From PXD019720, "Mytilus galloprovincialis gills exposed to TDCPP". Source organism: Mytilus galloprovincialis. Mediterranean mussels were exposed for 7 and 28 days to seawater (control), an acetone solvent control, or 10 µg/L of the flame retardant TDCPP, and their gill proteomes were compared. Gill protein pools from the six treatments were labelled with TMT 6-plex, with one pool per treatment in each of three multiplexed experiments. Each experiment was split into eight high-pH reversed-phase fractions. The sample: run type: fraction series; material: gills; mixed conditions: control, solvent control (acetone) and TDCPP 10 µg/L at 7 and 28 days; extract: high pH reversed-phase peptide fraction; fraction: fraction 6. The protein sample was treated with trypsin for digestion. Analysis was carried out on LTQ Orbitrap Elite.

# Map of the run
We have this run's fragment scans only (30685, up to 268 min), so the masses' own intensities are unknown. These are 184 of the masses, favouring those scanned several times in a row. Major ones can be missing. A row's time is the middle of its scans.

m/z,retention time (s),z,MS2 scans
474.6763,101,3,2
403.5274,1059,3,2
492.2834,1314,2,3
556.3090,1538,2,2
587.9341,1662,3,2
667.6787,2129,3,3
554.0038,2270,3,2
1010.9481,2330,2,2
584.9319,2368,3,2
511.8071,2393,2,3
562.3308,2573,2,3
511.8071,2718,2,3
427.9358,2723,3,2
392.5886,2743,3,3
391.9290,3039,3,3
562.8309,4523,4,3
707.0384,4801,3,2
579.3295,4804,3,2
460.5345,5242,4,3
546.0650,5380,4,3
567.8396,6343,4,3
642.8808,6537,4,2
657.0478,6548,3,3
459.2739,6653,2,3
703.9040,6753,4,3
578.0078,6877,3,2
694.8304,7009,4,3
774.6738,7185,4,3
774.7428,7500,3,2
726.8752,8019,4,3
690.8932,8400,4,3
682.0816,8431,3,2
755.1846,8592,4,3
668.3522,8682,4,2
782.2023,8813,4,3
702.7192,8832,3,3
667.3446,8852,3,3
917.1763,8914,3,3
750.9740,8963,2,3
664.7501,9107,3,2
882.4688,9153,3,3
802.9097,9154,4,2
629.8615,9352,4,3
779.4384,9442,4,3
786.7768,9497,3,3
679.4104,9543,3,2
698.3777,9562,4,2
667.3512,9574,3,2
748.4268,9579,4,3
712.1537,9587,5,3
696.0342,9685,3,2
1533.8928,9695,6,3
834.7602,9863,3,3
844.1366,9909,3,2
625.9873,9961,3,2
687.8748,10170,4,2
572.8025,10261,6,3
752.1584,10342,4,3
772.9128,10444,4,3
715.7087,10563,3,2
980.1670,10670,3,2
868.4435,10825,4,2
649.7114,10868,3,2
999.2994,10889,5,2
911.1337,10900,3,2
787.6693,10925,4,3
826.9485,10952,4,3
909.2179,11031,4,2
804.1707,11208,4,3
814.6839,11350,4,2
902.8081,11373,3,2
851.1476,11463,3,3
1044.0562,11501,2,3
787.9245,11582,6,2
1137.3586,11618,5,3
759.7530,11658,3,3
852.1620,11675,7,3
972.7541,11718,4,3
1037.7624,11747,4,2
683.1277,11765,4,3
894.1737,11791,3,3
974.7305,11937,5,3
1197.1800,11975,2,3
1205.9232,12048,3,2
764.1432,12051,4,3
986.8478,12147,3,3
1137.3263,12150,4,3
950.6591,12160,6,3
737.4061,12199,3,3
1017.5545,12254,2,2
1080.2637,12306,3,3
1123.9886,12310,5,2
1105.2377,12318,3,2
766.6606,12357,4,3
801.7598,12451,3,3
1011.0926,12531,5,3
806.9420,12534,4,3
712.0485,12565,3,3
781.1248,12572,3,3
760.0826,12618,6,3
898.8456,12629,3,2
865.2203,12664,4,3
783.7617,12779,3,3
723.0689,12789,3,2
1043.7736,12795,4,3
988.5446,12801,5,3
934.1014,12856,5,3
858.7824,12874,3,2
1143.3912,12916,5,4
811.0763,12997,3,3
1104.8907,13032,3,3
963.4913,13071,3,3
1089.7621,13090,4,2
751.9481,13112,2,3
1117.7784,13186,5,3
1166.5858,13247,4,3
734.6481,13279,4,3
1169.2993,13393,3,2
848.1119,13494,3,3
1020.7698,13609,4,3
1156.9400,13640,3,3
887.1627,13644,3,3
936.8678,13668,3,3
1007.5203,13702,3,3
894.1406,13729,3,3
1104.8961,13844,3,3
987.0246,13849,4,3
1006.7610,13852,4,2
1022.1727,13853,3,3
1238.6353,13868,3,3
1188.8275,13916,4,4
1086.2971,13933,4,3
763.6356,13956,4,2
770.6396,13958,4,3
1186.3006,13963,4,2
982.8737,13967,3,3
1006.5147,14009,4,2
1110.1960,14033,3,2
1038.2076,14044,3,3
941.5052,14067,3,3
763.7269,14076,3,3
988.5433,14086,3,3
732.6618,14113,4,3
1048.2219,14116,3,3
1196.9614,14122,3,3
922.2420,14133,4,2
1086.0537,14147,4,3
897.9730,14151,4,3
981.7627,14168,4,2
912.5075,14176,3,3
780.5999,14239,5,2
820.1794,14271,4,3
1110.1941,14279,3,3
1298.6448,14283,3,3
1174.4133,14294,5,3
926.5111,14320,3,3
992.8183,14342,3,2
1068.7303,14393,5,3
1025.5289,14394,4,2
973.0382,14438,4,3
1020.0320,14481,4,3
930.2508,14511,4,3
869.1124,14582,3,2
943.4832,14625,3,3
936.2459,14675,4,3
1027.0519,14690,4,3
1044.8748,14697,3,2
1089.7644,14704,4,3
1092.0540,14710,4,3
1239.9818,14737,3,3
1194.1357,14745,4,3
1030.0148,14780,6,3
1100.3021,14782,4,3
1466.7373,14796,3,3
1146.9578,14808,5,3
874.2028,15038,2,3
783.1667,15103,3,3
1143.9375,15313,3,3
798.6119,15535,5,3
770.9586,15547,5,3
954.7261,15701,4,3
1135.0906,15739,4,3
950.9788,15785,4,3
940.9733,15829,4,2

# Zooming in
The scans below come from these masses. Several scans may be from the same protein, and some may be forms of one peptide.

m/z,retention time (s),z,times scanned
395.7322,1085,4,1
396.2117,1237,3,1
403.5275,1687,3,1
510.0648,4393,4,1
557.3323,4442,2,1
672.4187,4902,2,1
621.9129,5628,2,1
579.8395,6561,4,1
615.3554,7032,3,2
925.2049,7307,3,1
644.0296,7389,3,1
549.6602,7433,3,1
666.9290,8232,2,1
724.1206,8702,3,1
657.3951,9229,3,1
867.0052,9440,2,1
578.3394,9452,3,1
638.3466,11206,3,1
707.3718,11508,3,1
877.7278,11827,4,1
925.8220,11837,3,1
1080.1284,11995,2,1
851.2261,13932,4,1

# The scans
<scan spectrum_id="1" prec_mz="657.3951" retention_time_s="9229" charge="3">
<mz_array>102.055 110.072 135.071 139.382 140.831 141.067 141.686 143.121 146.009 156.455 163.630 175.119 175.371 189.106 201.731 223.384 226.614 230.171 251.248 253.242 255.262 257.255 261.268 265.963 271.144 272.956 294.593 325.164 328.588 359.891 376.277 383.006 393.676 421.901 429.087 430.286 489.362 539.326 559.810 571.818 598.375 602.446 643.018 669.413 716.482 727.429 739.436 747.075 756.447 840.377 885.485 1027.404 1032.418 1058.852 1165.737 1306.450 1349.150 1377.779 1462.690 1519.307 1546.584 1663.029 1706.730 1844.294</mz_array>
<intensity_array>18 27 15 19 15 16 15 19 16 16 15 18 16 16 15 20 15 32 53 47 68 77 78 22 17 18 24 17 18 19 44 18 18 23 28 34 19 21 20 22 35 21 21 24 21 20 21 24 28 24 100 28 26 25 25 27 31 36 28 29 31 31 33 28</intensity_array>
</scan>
Possible identities:
  [TMT6plex]-SLPAASEIQQNLLK[TMT6plex] (high)
What each peak is: imm. E at 102.06 | cleaved tag at 230.17 | y1 at 376.28 | b2 at 430.29 | y2 at 489.36 | b4 at 598.38 | y3 at 602.45 | b5 at 669.41 | y4 at 716.48 | b6 at 756.45 | b7 at 885.49

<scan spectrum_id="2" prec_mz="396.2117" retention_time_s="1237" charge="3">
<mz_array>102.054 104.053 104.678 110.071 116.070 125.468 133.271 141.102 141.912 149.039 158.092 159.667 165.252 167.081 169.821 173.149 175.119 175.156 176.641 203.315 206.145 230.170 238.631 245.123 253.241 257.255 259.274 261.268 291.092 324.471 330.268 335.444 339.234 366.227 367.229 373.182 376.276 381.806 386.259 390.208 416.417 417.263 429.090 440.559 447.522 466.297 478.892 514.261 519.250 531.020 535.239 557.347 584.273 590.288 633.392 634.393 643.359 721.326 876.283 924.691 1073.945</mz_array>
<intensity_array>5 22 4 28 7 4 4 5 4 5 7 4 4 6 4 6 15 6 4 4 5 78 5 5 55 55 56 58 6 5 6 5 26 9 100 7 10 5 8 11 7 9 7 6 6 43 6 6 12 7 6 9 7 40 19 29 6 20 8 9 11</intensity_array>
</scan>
Possible identities:
  [TMT6plex]-HVMAEQSR (high)
What each peak is: imm. E at 102.05 | imm. M at 104.05 | imm. H at 110.07 | y1-NH3 at 158.09 | y1 at 175.12 | cleaved tag at 230.17 | y2-NH3 at 245.12 | a1 at 339.23 | b1 at 367.23 | y3-NH3 at 373.18 | y3 at 390.21 | b2 at 466.30 | y4 at 519.25 | y5 at 590.29 | y6 at 721.33

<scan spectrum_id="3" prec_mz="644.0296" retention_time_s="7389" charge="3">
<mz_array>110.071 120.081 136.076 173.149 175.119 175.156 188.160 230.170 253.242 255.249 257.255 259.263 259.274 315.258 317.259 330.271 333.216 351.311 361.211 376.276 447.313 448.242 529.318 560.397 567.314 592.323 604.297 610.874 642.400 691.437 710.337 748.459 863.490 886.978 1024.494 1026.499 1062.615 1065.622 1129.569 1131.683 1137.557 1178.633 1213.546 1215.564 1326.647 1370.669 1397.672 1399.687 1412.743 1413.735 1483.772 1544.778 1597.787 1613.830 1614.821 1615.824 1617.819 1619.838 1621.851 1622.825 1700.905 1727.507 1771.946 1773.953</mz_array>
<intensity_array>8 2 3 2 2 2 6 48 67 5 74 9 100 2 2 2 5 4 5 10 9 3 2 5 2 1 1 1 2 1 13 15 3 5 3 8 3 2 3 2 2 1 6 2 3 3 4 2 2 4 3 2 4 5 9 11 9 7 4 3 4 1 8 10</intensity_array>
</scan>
Possible identities:
  [TMT6plex]-MSFDK[TMT6plex]DGMIAK[TMT6plex] (fairly high)
What each peak is: imm. F at 120.08 | cleaved tag at 230.17 | a1 at 333.22 | b1 at 361.21 | y1 at 376.28 | y2 at 447.31 | b2 at 448.24 | y3 at 560.40 | a3 at 567.31 | y7 2+ at 610.87 | y4 at 691.44 | b4 at 710.34 | y5 at 748.46 | y6 at 863.49 | b9 at 1483.77

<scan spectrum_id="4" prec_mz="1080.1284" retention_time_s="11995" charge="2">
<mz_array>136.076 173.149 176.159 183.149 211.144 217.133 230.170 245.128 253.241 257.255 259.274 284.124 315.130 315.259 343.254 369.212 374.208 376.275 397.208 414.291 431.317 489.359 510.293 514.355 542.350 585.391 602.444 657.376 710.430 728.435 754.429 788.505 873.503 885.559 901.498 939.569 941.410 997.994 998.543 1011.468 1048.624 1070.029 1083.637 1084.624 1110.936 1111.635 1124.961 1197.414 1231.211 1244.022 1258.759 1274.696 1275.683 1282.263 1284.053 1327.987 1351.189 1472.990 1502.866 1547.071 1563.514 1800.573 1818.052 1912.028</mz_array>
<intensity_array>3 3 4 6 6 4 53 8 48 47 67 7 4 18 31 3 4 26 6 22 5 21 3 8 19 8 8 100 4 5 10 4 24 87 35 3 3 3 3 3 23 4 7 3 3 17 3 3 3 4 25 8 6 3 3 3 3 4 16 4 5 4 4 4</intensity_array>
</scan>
Possible identities:
  [TMT6plex]-LAQDPFPLYPGEILK[TMT6plex] (high)
What each peak is: imm. Y at 136.08 | int(PL-CO) at 183.15 | int(PL) at 211.14 | int(PF-CO) at 217.13 | cleaved tag at 230.17 | int(PF) at 245.13 | int(PGE) at 284.12 | int(AQD) at 315.13 | a1 at 315.26 | b1 at 343.25 | int(PLY) at 374.21 | y1 at 376.28 | int(PGEI) at 397.21 | b2 at 414.29 | y2 at 489.36 | int(PGEIL) at 510.29 | a3 at 514.36 | b3 at 542.35 | y3 at 602.44 | b4 at 657.38 | b5 at 754.43 | y5 at 788.51 | a6 at 873.50 | y6 at 885.56 | b6 at 901.50 | b7 at 998.54 | y7 at 1048.62 | a8 at 1083.64 | b8 at 1111.64 | y9 at 1258.76 | b9 at 1274.70

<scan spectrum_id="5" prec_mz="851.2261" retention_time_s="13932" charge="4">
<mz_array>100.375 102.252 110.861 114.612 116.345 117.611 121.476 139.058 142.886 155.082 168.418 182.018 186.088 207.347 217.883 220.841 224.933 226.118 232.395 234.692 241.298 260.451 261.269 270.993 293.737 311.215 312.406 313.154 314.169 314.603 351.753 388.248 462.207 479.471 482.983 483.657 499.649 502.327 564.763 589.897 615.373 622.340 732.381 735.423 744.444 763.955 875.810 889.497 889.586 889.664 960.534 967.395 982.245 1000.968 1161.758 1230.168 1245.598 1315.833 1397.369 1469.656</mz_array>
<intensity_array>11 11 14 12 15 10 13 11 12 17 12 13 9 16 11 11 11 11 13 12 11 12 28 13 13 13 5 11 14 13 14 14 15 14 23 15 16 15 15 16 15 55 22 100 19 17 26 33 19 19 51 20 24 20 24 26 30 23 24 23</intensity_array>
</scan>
Possible identities:
  [TMT6plex]-TGAYLPGAYEEVVDVVNAYVLTDK[TMT6plex]K[TMT6plex] (low)
What each peak is: int(PGA) at 226.12 | int(VVD) at 314.17 | b4 at 622.34 | b5 at 735.42 | b7 at 889.50 | b8 at 960.53 | y6 at 1161.76

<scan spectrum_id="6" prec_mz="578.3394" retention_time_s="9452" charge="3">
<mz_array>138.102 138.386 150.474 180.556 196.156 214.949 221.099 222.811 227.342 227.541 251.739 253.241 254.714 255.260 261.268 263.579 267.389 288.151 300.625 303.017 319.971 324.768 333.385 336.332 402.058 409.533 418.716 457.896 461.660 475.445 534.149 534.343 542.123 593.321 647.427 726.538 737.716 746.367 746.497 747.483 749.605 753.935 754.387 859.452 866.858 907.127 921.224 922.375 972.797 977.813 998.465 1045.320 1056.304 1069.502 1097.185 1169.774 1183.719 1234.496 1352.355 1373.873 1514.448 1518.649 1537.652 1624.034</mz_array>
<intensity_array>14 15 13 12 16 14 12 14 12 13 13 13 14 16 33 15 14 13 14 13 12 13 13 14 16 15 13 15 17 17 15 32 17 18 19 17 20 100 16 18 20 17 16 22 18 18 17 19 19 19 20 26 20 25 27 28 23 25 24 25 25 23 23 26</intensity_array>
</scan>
Possible identities:
  [TMT6plex]-IC[Carbamidomethyl]QDLQVLASK[TMT6plex] (high)
What each peak is: y3 at 534.34 | y4 at 647.43 | b4 at 746.37 | y5 at 746.50 | b5 at 859.45

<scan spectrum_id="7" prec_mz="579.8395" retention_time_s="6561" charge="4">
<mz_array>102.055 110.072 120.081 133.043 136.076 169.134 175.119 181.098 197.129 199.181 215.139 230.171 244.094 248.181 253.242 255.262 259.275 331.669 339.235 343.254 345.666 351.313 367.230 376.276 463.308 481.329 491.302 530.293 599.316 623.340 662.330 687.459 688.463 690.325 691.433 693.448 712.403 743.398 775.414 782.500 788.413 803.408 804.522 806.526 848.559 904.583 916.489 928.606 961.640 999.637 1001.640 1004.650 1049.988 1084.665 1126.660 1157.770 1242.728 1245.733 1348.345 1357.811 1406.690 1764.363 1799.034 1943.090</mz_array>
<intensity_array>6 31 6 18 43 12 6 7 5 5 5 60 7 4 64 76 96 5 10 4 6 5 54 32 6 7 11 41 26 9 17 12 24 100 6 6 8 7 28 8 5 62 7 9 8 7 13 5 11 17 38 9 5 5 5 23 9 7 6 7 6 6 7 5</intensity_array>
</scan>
Possible identities:
  [TMT6plex]-HYC[Carbamidomethyl]IIENPVLK[TMT6plex]DK[TMT6plex] (high)
What each peak is: imm. E at 102.06 | imm. H at 110.07 | imm. C(cam) at 133.04 | imm. Y at 136.08 | int(PV-CO) at 169.13 | int(PV) at 197.13 | cleaved tag at 230.17 | int(EN) at 244.09 | a1 at 339.24 | b3 2+ at 345.67 | b1 at 367.23 | y1 at 376.28 | y4 2+ at 481.33 | y2 at 491.30 | b2 at 530.29 | a3 at 662.33 | b3 at 690.33 | a4 at 775.41 | int(PVLK[TMT6plex]D) at 782.50 | b4 at 803.41 | y3 at 848.56 | b5 at 916.49 | y4 at 961.64 | y6 at 1157.77

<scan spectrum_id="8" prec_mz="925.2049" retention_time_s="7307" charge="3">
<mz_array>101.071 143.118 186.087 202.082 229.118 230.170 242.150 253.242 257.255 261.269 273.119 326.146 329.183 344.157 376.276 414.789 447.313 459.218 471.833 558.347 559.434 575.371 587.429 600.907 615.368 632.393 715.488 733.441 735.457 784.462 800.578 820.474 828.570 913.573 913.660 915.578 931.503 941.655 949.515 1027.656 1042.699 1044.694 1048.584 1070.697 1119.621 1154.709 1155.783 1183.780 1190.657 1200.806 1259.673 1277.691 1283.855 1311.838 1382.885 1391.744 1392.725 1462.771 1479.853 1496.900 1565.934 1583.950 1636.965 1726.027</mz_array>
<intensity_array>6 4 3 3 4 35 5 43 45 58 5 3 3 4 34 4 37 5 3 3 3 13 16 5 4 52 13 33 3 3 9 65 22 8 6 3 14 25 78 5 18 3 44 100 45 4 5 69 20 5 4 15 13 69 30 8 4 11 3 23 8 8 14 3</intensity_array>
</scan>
Possible identities:
  [TMT6plex]-K[TMT6plex]QLLELQANSAAVESTGQAK[TMT6plex] (high)
What each peak is: imm. Q at 101.07 | int(AN) at 186.09 | int(NS) at 202.08 | int(VE) at 229.12 | cleaved tag at 230.17 | int(QL) at 242.15 | int(ANS) at 273.12 | int(SAAV) at 329.18 | int(ANSA) at 344.16 | y1 at 376.28 | b3 2+ at 414.79 | y2 at 447.31 | y3-NH3 at 558.35 | a1 at 559.43 | y3 at 575.37 | b1 at 587.43 | y4-NH3 at 615.37 | y4 at 632.39 | b2 at 715.49 | y5 at 733.44 | a3 at 800.58 | y6 at 820.47 | b3 at 828.57 | a4 at 913.66 | y7-H2O at 931.50 | b4 at 941.66 | y7 at 949.52 | a5 at 1042.70 | y8 at 1048.58 | b5 at 1070.70 | y9 at 1119.62 | a6 at 1155.78 | b6 at 1183.78 | y10 at 1190.66 | y11-H2O at 1259.67 | y11 at 1277.69 | b7 at 1311.84 | b8 at 1382.89 | y12 at 1391.74 | y13 at 1462.77 | b10-H2O at 1565.93 | b10 at 1583.95 | b11-H2O at 1636.97 | b12 at 1726.03

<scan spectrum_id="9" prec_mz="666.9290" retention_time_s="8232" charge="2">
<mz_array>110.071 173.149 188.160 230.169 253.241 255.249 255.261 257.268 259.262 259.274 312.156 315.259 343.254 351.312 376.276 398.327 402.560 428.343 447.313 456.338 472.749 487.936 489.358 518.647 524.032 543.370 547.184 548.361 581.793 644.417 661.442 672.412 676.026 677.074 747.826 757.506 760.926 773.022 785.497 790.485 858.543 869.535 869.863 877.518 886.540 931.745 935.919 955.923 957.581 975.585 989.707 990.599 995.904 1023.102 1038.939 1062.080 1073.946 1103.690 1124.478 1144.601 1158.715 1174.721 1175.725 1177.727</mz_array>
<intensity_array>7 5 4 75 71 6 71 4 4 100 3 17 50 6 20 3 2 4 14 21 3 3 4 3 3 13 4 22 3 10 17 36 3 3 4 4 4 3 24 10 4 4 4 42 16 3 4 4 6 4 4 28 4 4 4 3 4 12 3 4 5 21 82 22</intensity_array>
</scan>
Possible identities:
  [TMT6plex]-LISELTAK[TMT6plex] (high)
What each peak is: cleaved tag at 230.17 | a1 at 315.26 | b1 at 343.25 | y1 at 376.28 | a2 at 428.34 | y2 at 447.31 | b2 at 456.34 | b3 at 543.37 | y3 at 548.36 | y4-NH3 at 644.42 | y4 at 661.44 | b4 at 672.41 | a5 at 757.51 | b5 at 785.50 | y5 at 790.49 | a6 at 858.54 | y6 at 877.52 | b6 at 886.54 | b7 at 957.58 | y7 at 990.60

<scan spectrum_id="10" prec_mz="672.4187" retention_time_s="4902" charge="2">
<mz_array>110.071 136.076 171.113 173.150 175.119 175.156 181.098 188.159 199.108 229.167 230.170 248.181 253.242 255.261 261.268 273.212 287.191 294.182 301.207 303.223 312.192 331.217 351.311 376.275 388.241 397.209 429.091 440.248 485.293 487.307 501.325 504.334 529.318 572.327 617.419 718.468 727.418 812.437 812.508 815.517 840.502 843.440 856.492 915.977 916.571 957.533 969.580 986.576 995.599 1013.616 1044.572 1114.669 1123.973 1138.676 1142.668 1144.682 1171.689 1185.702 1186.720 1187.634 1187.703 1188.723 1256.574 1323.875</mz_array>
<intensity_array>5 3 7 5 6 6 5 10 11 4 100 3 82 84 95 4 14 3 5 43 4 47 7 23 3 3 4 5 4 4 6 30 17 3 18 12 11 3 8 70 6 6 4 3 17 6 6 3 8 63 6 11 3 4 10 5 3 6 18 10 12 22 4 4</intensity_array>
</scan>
Possible identities:
  [TMT6plex]-TPTPTIQK[TMT6plex] (high)
What each peak is: cleaved tag at 230.17 | int(PTI-H2O) at 294.18 | a1 at 303.22 | int(PTI) at 312.19 | b1 at 331.22 | y1 at 376.28 | int(PTPT) at 397.21 | int(PTIQ) at 440.25 | y2-NH3 at 487.31 | a3 at 501.33 | y2 at 504.33 | b3 at 529.32 | y3 at 617.42 | y4 at 718.47 | b5 at 727.42 | a6 at 812.51 | y5 at 815.52 | b6 at 840.50 | y6 at 916.57 | y7-H2O at 995.60 | y7 at 1013.62

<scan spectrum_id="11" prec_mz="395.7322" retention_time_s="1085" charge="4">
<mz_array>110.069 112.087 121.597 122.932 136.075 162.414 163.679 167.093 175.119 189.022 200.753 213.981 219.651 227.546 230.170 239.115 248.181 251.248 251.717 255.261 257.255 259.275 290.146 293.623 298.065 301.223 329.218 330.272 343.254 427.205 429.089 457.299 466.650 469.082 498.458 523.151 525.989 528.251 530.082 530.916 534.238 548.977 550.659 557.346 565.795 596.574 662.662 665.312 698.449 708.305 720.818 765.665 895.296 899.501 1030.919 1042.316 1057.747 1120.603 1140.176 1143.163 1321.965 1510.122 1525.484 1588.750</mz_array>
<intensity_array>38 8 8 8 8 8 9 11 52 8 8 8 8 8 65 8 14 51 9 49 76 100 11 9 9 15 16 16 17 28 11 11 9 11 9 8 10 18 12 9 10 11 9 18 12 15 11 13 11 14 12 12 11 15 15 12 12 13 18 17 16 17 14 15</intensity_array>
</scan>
Possible identities:
  [TMT6plex]-INK[TMT6plex]THTHDR (high)
What each peak is: imm. H at 110.07 | imm. R-NH3 at 112.09 | y1 at 175.12 | cleaved tag at 230.17 | y2 at 290.15 | b1 at 343.25 | y3 at 427.21 | b2 at 457.30 | y4 at 528.25 | y5 at 665.31

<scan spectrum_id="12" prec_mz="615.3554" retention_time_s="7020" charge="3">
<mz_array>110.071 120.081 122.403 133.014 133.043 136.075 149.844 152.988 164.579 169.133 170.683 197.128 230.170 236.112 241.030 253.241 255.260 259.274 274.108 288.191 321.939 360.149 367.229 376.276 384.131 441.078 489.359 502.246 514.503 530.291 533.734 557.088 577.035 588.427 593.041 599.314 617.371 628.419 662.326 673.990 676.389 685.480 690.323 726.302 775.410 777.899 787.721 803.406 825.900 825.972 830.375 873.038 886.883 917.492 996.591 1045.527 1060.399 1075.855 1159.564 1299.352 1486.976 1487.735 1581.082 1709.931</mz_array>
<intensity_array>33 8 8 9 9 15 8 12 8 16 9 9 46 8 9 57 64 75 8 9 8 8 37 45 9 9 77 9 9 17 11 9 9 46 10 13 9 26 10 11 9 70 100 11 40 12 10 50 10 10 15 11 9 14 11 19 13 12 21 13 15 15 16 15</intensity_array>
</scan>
Against scan 7, the neutral mass is about 472.28 Da lighter. The peaks in common include that scan's b1, b2, b3, b4 and y1. Shifted by that mass: that scan's y4 to 489.36 (y2 here), y6 to 685.48 (y4 here).
Possible identities:
  [TMT6plex]-HYC[Carbamidomethyl]IIENPVLK[TMT6plex] (high)
What each peak is: imm. H at 110.07 | imm. C(cam) at 133.04 | imm. Y at 136.08 | int(PV-CO) at 169.13 | int(PV) at 197.13 | cleaved tag at 230.17 | b1 at 367.23 | y1 at 376.28 | y2 at 489.36 | b2 at 530.29 | y3 at 588.43 | a3 at 662.33 | y4 at 685.48 | b3 at 690.32 | a4 at 775.41 | b4 at 803.41 | b6 at 1045.53

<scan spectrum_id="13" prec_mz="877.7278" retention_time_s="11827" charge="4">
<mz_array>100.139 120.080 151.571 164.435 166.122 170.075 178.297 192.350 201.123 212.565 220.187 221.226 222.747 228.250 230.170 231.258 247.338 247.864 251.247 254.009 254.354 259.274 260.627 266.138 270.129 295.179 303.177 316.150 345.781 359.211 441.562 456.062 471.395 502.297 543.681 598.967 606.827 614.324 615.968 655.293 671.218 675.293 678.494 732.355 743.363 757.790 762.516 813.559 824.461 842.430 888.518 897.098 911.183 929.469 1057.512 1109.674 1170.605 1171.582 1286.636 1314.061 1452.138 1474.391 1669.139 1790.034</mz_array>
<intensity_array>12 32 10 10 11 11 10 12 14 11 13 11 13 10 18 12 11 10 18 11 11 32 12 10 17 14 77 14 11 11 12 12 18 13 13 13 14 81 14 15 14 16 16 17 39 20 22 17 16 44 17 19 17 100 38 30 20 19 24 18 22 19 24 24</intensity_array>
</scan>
Possible identities:
  [TMT6plex]-EVFK[TMT6plex]FPQNNLVFTSIDIQSVEPVDQR (fairly high)
What each peak is: imm. F at 120.08 | cleaved tag at 230.17 | y2 at 303.18 | int(SID) at 316.15 | b1 at 359.21 | y5 at 614.32 | y6 at 743.36 | y7 at 842.43 | y8 at 929.47 | y9 at 1057.51 | b5 at 1109.67 | y10 at 1170.61

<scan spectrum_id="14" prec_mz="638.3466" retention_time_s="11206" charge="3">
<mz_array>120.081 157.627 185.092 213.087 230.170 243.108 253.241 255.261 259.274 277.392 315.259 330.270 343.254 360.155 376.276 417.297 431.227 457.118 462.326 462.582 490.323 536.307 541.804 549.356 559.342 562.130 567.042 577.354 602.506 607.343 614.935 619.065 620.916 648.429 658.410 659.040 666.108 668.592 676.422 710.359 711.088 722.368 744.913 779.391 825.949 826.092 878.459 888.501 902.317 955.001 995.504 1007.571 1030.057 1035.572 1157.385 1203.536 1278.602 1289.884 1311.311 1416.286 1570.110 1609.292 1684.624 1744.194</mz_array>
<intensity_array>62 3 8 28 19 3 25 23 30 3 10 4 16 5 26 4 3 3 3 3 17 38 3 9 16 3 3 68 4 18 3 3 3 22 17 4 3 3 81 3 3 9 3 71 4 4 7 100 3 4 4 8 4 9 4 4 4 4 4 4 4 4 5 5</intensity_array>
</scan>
Possible identities:
  [TMT6plex]-IFSVPDFVGDAC[Carbamidomethyl]K[TMT6plex] (high)
What each peak is: imm. F at 120.08 | int(PD-CO) at 185.09 | int(PD) at 213.09 | cleaved tag at 230.17 | a1 at 315.26 | b1 at 343.25 | int(PDF) at 360.16 | y1 at 376.28 | int(FSVP) at 431.23 | a2 at 462.33 | b2 at 490.32 | y2 at 536.31 | a3 at 549.36 | b3-H2O at 559.34 | b3 at 577.35 | y3 at 607.34 | a4 at 648.43 | b4-H2O at 658.41 | b4 at 676.42 | y4 at 722.37 | y5 at 779.39 | y6 at 878.46 | b6 at 888.50 | a7 at 1007.57 | b7 at 1035.57

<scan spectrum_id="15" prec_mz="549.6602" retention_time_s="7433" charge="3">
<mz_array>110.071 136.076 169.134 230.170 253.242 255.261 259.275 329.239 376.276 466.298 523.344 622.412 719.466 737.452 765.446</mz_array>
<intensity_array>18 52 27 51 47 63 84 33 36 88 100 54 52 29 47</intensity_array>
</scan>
Possible identities:
  [TMT6plex]-VHLGEYPVFK[TMT6plex] (high)
What each peak is: imm. H at 110.07 | imm. Y at 136.08 | cleaved tag at 230.17 | b1 at 329.24 | y1 at 376.28 | b2 at 466.30 | y2 at 523.34 | y3 at 622.41 | y4 at 719.47 | a5 at 737.45 | b5 at 765.45

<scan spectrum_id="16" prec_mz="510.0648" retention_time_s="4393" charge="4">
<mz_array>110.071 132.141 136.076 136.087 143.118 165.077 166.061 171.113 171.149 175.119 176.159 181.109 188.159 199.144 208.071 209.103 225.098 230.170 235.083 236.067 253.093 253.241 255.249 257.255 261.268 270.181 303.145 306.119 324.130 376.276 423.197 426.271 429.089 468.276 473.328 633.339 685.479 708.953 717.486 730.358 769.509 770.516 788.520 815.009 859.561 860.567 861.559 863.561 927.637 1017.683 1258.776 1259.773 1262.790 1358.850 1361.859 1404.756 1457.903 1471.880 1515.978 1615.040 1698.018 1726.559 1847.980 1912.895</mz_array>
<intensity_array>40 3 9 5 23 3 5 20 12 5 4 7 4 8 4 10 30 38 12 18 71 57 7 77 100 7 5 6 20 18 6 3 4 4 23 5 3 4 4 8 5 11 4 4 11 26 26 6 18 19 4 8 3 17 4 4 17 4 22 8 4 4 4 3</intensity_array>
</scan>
Possible identities:
  DHAVVVGIYRPPK[TMT6plex]K[TMT6plex] (high)
What each peak is: imm. H at 110.07 | imm. Y at 136.08 | a2 at 225.10 | cleaved tag at 230.17 | b2-H2O at 235.08 | b2 at 253.09 | int(AVV) at 270.18 | b3-H2O at 306.12 | b3 at 324.13 | y1 at 376.28 | b4 at 423.20 | y8 2+ at 708.95 | y4 at 927.64 | y9 at 1515.98 | y10 at 1615.04

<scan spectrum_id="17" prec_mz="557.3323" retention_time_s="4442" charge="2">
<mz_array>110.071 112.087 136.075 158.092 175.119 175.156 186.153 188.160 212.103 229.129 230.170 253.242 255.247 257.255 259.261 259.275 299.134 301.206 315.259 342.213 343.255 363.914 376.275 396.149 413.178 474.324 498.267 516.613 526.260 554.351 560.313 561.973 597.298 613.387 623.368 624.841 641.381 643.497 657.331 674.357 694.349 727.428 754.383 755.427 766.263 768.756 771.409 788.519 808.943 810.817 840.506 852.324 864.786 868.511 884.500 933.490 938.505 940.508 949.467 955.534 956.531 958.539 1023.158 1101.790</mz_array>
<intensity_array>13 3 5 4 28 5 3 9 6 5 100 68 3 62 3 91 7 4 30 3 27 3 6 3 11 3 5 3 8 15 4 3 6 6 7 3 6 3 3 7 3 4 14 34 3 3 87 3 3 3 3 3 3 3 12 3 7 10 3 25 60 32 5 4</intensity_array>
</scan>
Possible identities:
  [TMT6plex]-LPNSNLAR (high)
What each peak is: imm. R-NH3 at 112.09 | y1-NH3 at 158.09 | y1 at 175.12 | y2-NH3 at 229.13 | cleaved tag at 230.17 | int(PNS) at 299.13 | a1 at 315.26 | y3-NH3 at 342.21 | b1 at 343.26 | int(PNSN) at 413.18 | int(PNSNL) at 526.26 | b3 at 554.35 | y5 at 560.31 | int(PNSNLA) at 597.30 | a4 at 613.39 | b4-H2O at 623.37 | b4 at 641.38 | y6-NH3 at 657.33 | y6 at 674.36 | a5 at 727.43 | y7-NH3 at 754.38 | b5 at 755.43 | y7 at 771.41 | b6 at 868.51

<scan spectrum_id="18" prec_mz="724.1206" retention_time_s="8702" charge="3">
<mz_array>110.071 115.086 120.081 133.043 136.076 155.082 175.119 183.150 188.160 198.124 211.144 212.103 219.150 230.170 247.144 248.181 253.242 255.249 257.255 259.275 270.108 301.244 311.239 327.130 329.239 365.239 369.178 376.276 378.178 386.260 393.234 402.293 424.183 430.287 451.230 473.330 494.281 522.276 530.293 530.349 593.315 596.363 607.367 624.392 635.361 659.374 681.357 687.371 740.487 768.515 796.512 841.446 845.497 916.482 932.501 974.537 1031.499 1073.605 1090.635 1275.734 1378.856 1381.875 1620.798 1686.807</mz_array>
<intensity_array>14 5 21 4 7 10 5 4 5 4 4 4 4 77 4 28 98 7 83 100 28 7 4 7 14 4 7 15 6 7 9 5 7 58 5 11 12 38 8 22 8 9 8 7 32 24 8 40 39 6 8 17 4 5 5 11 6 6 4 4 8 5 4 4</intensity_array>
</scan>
Possible identities:
  [TMT6plex]-YEIPIEVK[TMT6plex]PIGPK[TMT6plex] (high)
What each peak is: imm. Y at 136.08 | cleaved tag at 230.17 | a1 at 365.24 | y1 at 376.28 | b1 at 393.23 | y2 at 473.33 | a2 at 494.28 | b2 at 522.28 | y3 at 530.35 | a3 at 607.37 | b3 at 635.36 | y5 at 740.49 | int(PIEVK[TMT6plex]) at 796.51 | b5 at 845.50 | b6 at 974.54 | b7 at 1073.61

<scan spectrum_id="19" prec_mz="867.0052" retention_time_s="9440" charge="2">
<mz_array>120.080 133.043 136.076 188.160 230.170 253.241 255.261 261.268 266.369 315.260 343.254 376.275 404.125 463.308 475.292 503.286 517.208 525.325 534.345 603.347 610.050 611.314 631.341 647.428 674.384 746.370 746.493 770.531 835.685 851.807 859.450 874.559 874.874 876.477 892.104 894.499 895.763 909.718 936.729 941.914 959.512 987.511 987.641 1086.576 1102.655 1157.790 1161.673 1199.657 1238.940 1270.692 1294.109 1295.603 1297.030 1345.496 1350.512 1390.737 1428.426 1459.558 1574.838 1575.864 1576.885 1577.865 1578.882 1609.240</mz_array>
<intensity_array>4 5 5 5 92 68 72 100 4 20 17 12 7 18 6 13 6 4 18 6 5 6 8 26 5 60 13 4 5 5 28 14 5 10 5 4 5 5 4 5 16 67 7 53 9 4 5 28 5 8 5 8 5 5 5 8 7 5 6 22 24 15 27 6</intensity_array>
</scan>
Same neutral mass as scan 6, at another charge and at about the same time. Shared peaks include scan 6's b4, b5, y3, y4 and y5.
Possible identities:
  [TMT6plex]-IC[Carbamidomethyl]QDLQVLASK[TMT6plex] (high)
What each peak is: imm. C(cam) at 133.04 | cleaved tag at 230.17 | a1 at 315.26 | b1 at 343.25 | y1 at 376.28 | int(C[Carbamidomethyl]QD) at 404.13 | y2 at 463.31 | a2 at 475.29 | b2 at 503.29 | int(C[Carbamidomethyl]QDL) at 517.21 | y3 at 534.35 | a3 at 603.35 | b3 at 631.34 | y4 at 647.43 | b4 at 746.37 | y5 at 746.49 | b5 at 859.45 | y6 at 874.56 | a6 at 959.51 | b6 at 987.51 | y7 at 987.64 | b7 at 1086.58 | y8 at 1102.66 | b8 at 1199.66 | b9 at 1270.69 | y10 at 1390.74

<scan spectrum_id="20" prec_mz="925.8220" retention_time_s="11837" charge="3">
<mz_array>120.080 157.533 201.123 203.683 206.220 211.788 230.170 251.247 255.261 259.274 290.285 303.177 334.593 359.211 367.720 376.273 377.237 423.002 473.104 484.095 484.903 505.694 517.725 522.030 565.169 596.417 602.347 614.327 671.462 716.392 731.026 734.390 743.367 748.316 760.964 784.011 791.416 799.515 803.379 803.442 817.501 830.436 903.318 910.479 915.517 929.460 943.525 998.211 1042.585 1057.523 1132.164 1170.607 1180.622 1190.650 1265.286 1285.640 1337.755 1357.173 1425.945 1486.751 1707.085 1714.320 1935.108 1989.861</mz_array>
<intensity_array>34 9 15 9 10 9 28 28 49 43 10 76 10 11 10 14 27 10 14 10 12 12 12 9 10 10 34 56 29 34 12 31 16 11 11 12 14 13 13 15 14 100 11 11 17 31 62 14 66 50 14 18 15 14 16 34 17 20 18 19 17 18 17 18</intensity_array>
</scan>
Relative to scan 13, the neutral mass is about 732.44 Da lighter. Recurring here: that scan's y2, y5, y6, y8, y9 and y10. Shifted by that mass: scan 13's b5 to 377.24 (b1 here).
Possible identities:
  [TMT6plex]-FPQNNLVFTSIDIQSVEPVDQR (high)
What each peak is: imm. F at 120.08 | int(SI) at 201.12 | cleaved tag at 230.17 | y2 at 303.18 | b1 at 377.24 | b3 at 602.35 | y5 at 614.33 | b4 at 716.39 | y6 at 743.37 | b5 at 830.44 | a6 at 915.52 | y8 at 929.46 | b6 at 943.53 | b7 at 1042.59 | y9 at 1057.52 | y10 at 1170.61 | y11 at 1285.64

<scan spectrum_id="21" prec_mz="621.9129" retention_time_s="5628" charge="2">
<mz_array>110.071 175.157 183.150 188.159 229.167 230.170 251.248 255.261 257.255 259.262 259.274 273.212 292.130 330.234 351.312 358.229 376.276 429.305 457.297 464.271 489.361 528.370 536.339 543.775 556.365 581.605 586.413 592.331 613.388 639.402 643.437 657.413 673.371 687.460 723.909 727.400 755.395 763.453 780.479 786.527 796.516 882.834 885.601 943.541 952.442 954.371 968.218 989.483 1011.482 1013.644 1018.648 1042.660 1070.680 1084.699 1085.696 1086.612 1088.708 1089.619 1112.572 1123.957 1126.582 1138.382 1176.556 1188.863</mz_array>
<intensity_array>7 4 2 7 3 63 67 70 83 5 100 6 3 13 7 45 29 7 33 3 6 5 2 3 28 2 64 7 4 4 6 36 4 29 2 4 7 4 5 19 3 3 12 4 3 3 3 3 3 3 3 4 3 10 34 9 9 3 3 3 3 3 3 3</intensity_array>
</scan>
Possible identities:
  [TMT6plex]-QVVTPLK[TMT6plex] (high)
What each peak is: cleaved tag at 230.17 | a1 at 330.23 | b1 at 358.23 | y1 at 376.28 | a2 at 429.31 | b2 at 457.30 | y2 at 489.36 | a3 at 528.37 | b3 at 556.37 | y3 at 586.41 | b4-H2O at 639.40 | b4 at 657.41 | y4 at 687.46 | y5 at 786.53 | y6 at 885.60

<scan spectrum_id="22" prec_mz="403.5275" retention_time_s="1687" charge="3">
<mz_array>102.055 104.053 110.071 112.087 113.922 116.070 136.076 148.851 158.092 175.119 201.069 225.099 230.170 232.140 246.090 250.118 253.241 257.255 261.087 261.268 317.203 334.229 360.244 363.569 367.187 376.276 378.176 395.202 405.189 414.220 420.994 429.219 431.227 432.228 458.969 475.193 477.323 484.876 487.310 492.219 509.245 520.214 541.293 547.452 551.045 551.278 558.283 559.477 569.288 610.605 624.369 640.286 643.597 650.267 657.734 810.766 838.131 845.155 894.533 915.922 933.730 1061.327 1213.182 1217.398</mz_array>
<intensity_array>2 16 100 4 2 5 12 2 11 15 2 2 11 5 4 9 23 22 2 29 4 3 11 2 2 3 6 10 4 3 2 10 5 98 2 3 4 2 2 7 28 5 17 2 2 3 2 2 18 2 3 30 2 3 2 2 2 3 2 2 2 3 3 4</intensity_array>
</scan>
Possible identities:
  [TMT6plex]-SDHMNYGR (high)
What each peak is: imm. M at 104.05 | imm. H at 110.07 | imm. R-NH3 at 112.09 | imm. Y at 136.08 | y1-NH3 at 158.09 | y1 at 175.12 | cleaved tag at 230.17 | y2 at 232.14 | int(MN) at 246.09 | b1 at 317.20 | y3-NH3 at 378.18 | y3 at 395.20 | b2-H2O at 414.22 | b2 at 432.23 | y4-NH3 at 492.22 | y4 at 509.25 | a3 at 541.29 | b3-H2O at 551.28 | b3 at 569.29 | y5 at 640.29

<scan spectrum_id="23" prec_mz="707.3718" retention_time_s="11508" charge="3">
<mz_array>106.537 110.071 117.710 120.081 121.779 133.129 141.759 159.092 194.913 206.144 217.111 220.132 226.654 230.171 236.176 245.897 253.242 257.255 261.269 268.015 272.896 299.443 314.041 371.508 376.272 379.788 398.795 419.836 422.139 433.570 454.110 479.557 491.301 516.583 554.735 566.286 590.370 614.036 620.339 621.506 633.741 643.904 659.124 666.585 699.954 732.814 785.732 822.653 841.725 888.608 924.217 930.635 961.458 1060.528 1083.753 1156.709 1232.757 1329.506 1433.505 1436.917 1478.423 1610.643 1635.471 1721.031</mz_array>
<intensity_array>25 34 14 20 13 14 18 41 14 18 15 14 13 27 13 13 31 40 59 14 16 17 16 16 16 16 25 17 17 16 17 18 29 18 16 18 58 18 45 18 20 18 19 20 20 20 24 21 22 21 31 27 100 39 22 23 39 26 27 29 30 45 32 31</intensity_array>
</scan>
Possible identities:
  [TMT6plex]-WGFPEDVWFHVDK[TMT6plex] (high)
What each peak is: imm. H at 110.07 | imm. F at 120.08 | imm. W at 159.09 | cleaved tag at 230.17 | y1 at 376.27 | y2 at 491.30 | y3 at 590.37 | b3 at 620.34 | b6 at 961.46 | b7 at 1060.53

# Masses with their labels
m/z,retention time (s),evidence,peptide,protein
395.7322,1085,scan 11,[TMT6plex]-INK[TMT6plex]THTHDR,Large subunit ribosomal protein L37e (A0A8B6BGD5)
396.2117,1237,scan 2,[TMT6plex]-HVMAEQSR,Outer dense fiber protein 2 (A0A8B6FSY5)
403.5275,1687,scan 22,[TMT6plex]-SDHMNYGR,Uncharacterized protein (A0A8B6G9Y3)
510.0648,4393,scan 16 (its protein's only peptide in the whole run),DHAVVVGIYRPPK[TMT6plex]K[TMT6plex],rRNA 2'-O-methyltransferase fibrillarin (A0A8B6ENU1) (rests on one peptide)
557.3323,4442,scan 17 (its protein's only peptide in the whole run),[TMT6plex]-LPNSNLAR,OCIA domain-containing protein (A0A8B6FMU0) (rests on one peptide)
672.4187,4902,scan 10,[TMT6plex]-TPTPTIQK[TMT6plex],A-kinase anchor protein 2 C-terminal domain-containing protein (A0A8B6H5M6)
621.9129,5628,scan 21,[TMT6plex]-QVVTPLK[TMT6plex],Major vault protein (A0A8B6C847)
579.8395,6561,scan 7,[TMT6plex]-HYC[Carbamidomethyl]IIENPVLK[TMT6plex]DK[TMT6plex],Major vault protein (A0A8B6C847)
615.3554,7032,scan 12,[TMT6plex]-HYC[Carbamidomethyl]IIENPVLK[TMT6plex],Major vault protein (A0A8B6C847)
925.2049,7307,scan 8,[TMT6plex]-K[TMT6plex]QLLELQANSAAVESTGQAK[TMT6plex],Major vault protein (A0A8B6C847)
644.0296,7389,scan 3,[TMT6plex]-MSFDK[TMT6plex]DGMIAK[TMT6plex],Transaldolase (A0A8B6FQW6)
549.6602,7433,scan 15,[TMT6plex]-VHLGEYPVFK[TMT6plex],Tripartite motif-containing protein 33 (A0A8B6HN98)
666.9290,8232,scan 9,[TMT6plex]-LISELTAK[TMT6plex],Outer dense fiber protein 2 (A0A8B6FSY5)
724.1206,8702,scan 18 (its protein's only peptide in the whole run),[TMT6plex]-YEIPIEVK[TMT6plex]PIGPK[TMT6plex],Filamin (A0A8B6E1D9) (rests on one peptide)
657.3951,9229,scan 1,[TMT6plex]-SLPAASEIQQNLLK[TMT6plex],Tripartite motif-containing protein 33 (A0A8B6HN98)
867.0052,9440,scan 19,[TMT6plex]-IC[Carbamidomethyl]QDLQVLASK[TMT6plex],"Propionyl-CoA carboxylase beta chain, mitochondrial (A0A8B6EPF5)"
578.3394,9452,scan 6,[TMT6plex]-IC[Carbamidomethyl]QDLQVLASK[TMT6plex],"Propionyl-CoA carboxylase beta chain, mitochondrial (A0A8B6EPF5)"
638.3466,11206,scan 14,[TMT6plex]-IFSVPDFVGDAC[Carbamidomethyl]K[TMT6plex],Major vault protein (A0A8B6C847)
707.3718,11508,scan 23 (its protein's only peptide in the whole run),[TMT6plex]-WGFPEDVWFHVDK[TMT6plex],Coiled-coil domain-containing protein 25 (A0A8B6H8I6) (rests on one peptide)
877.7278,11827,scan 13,[TMT6plex]-EVFK[TMT6plex]FPQNNLVFTSIDIQSVEPVDQR,Major vault protein (A0A8B6C847)
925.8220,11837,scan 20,[TMT6plex]-FPQNNLVFTSIDIQSVEPVDQR,Major vault protein (A0A8B6C847)
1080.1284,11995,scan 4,[TMT6plex]-LAQDPFPLYPGEILK[TMT6plex],Major vault protein (A0A8B6C847)
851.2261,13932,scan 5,[TMT6plex]-TGAYLPGAYEEVVDVVNAYVLTDK[TMT6plex]K[TMT6plex] (uncertain),"Major vault protein (A0A8B6C847), if the peptide is right"

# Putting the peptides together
- Scans 1 and 15: 2 peptides of Tripartite motif-containing protein 33 (MGAL_10B076463, A0A8B6HN98). These scans cover residues 116-129 and 253-262 of its 303 residues.
- Scans 2 and 9: 2 peptides of Outer dense fiber protein 2 (MGAL_10B014479, A0A8B6FSY5). These scans cover residues 163-170 and 658-665 of its 849 residues.
- Scans 4, 7, 8, 12, 13, 14, 20 and 21: 8 peptides of Major vault protein (MGAL_10B062589, A0A8B6C847). These scans cover residues 62-74, 97-118, 562-574, 615-640 and 695-714 of its 858 residues. Scan 5 may belong here too.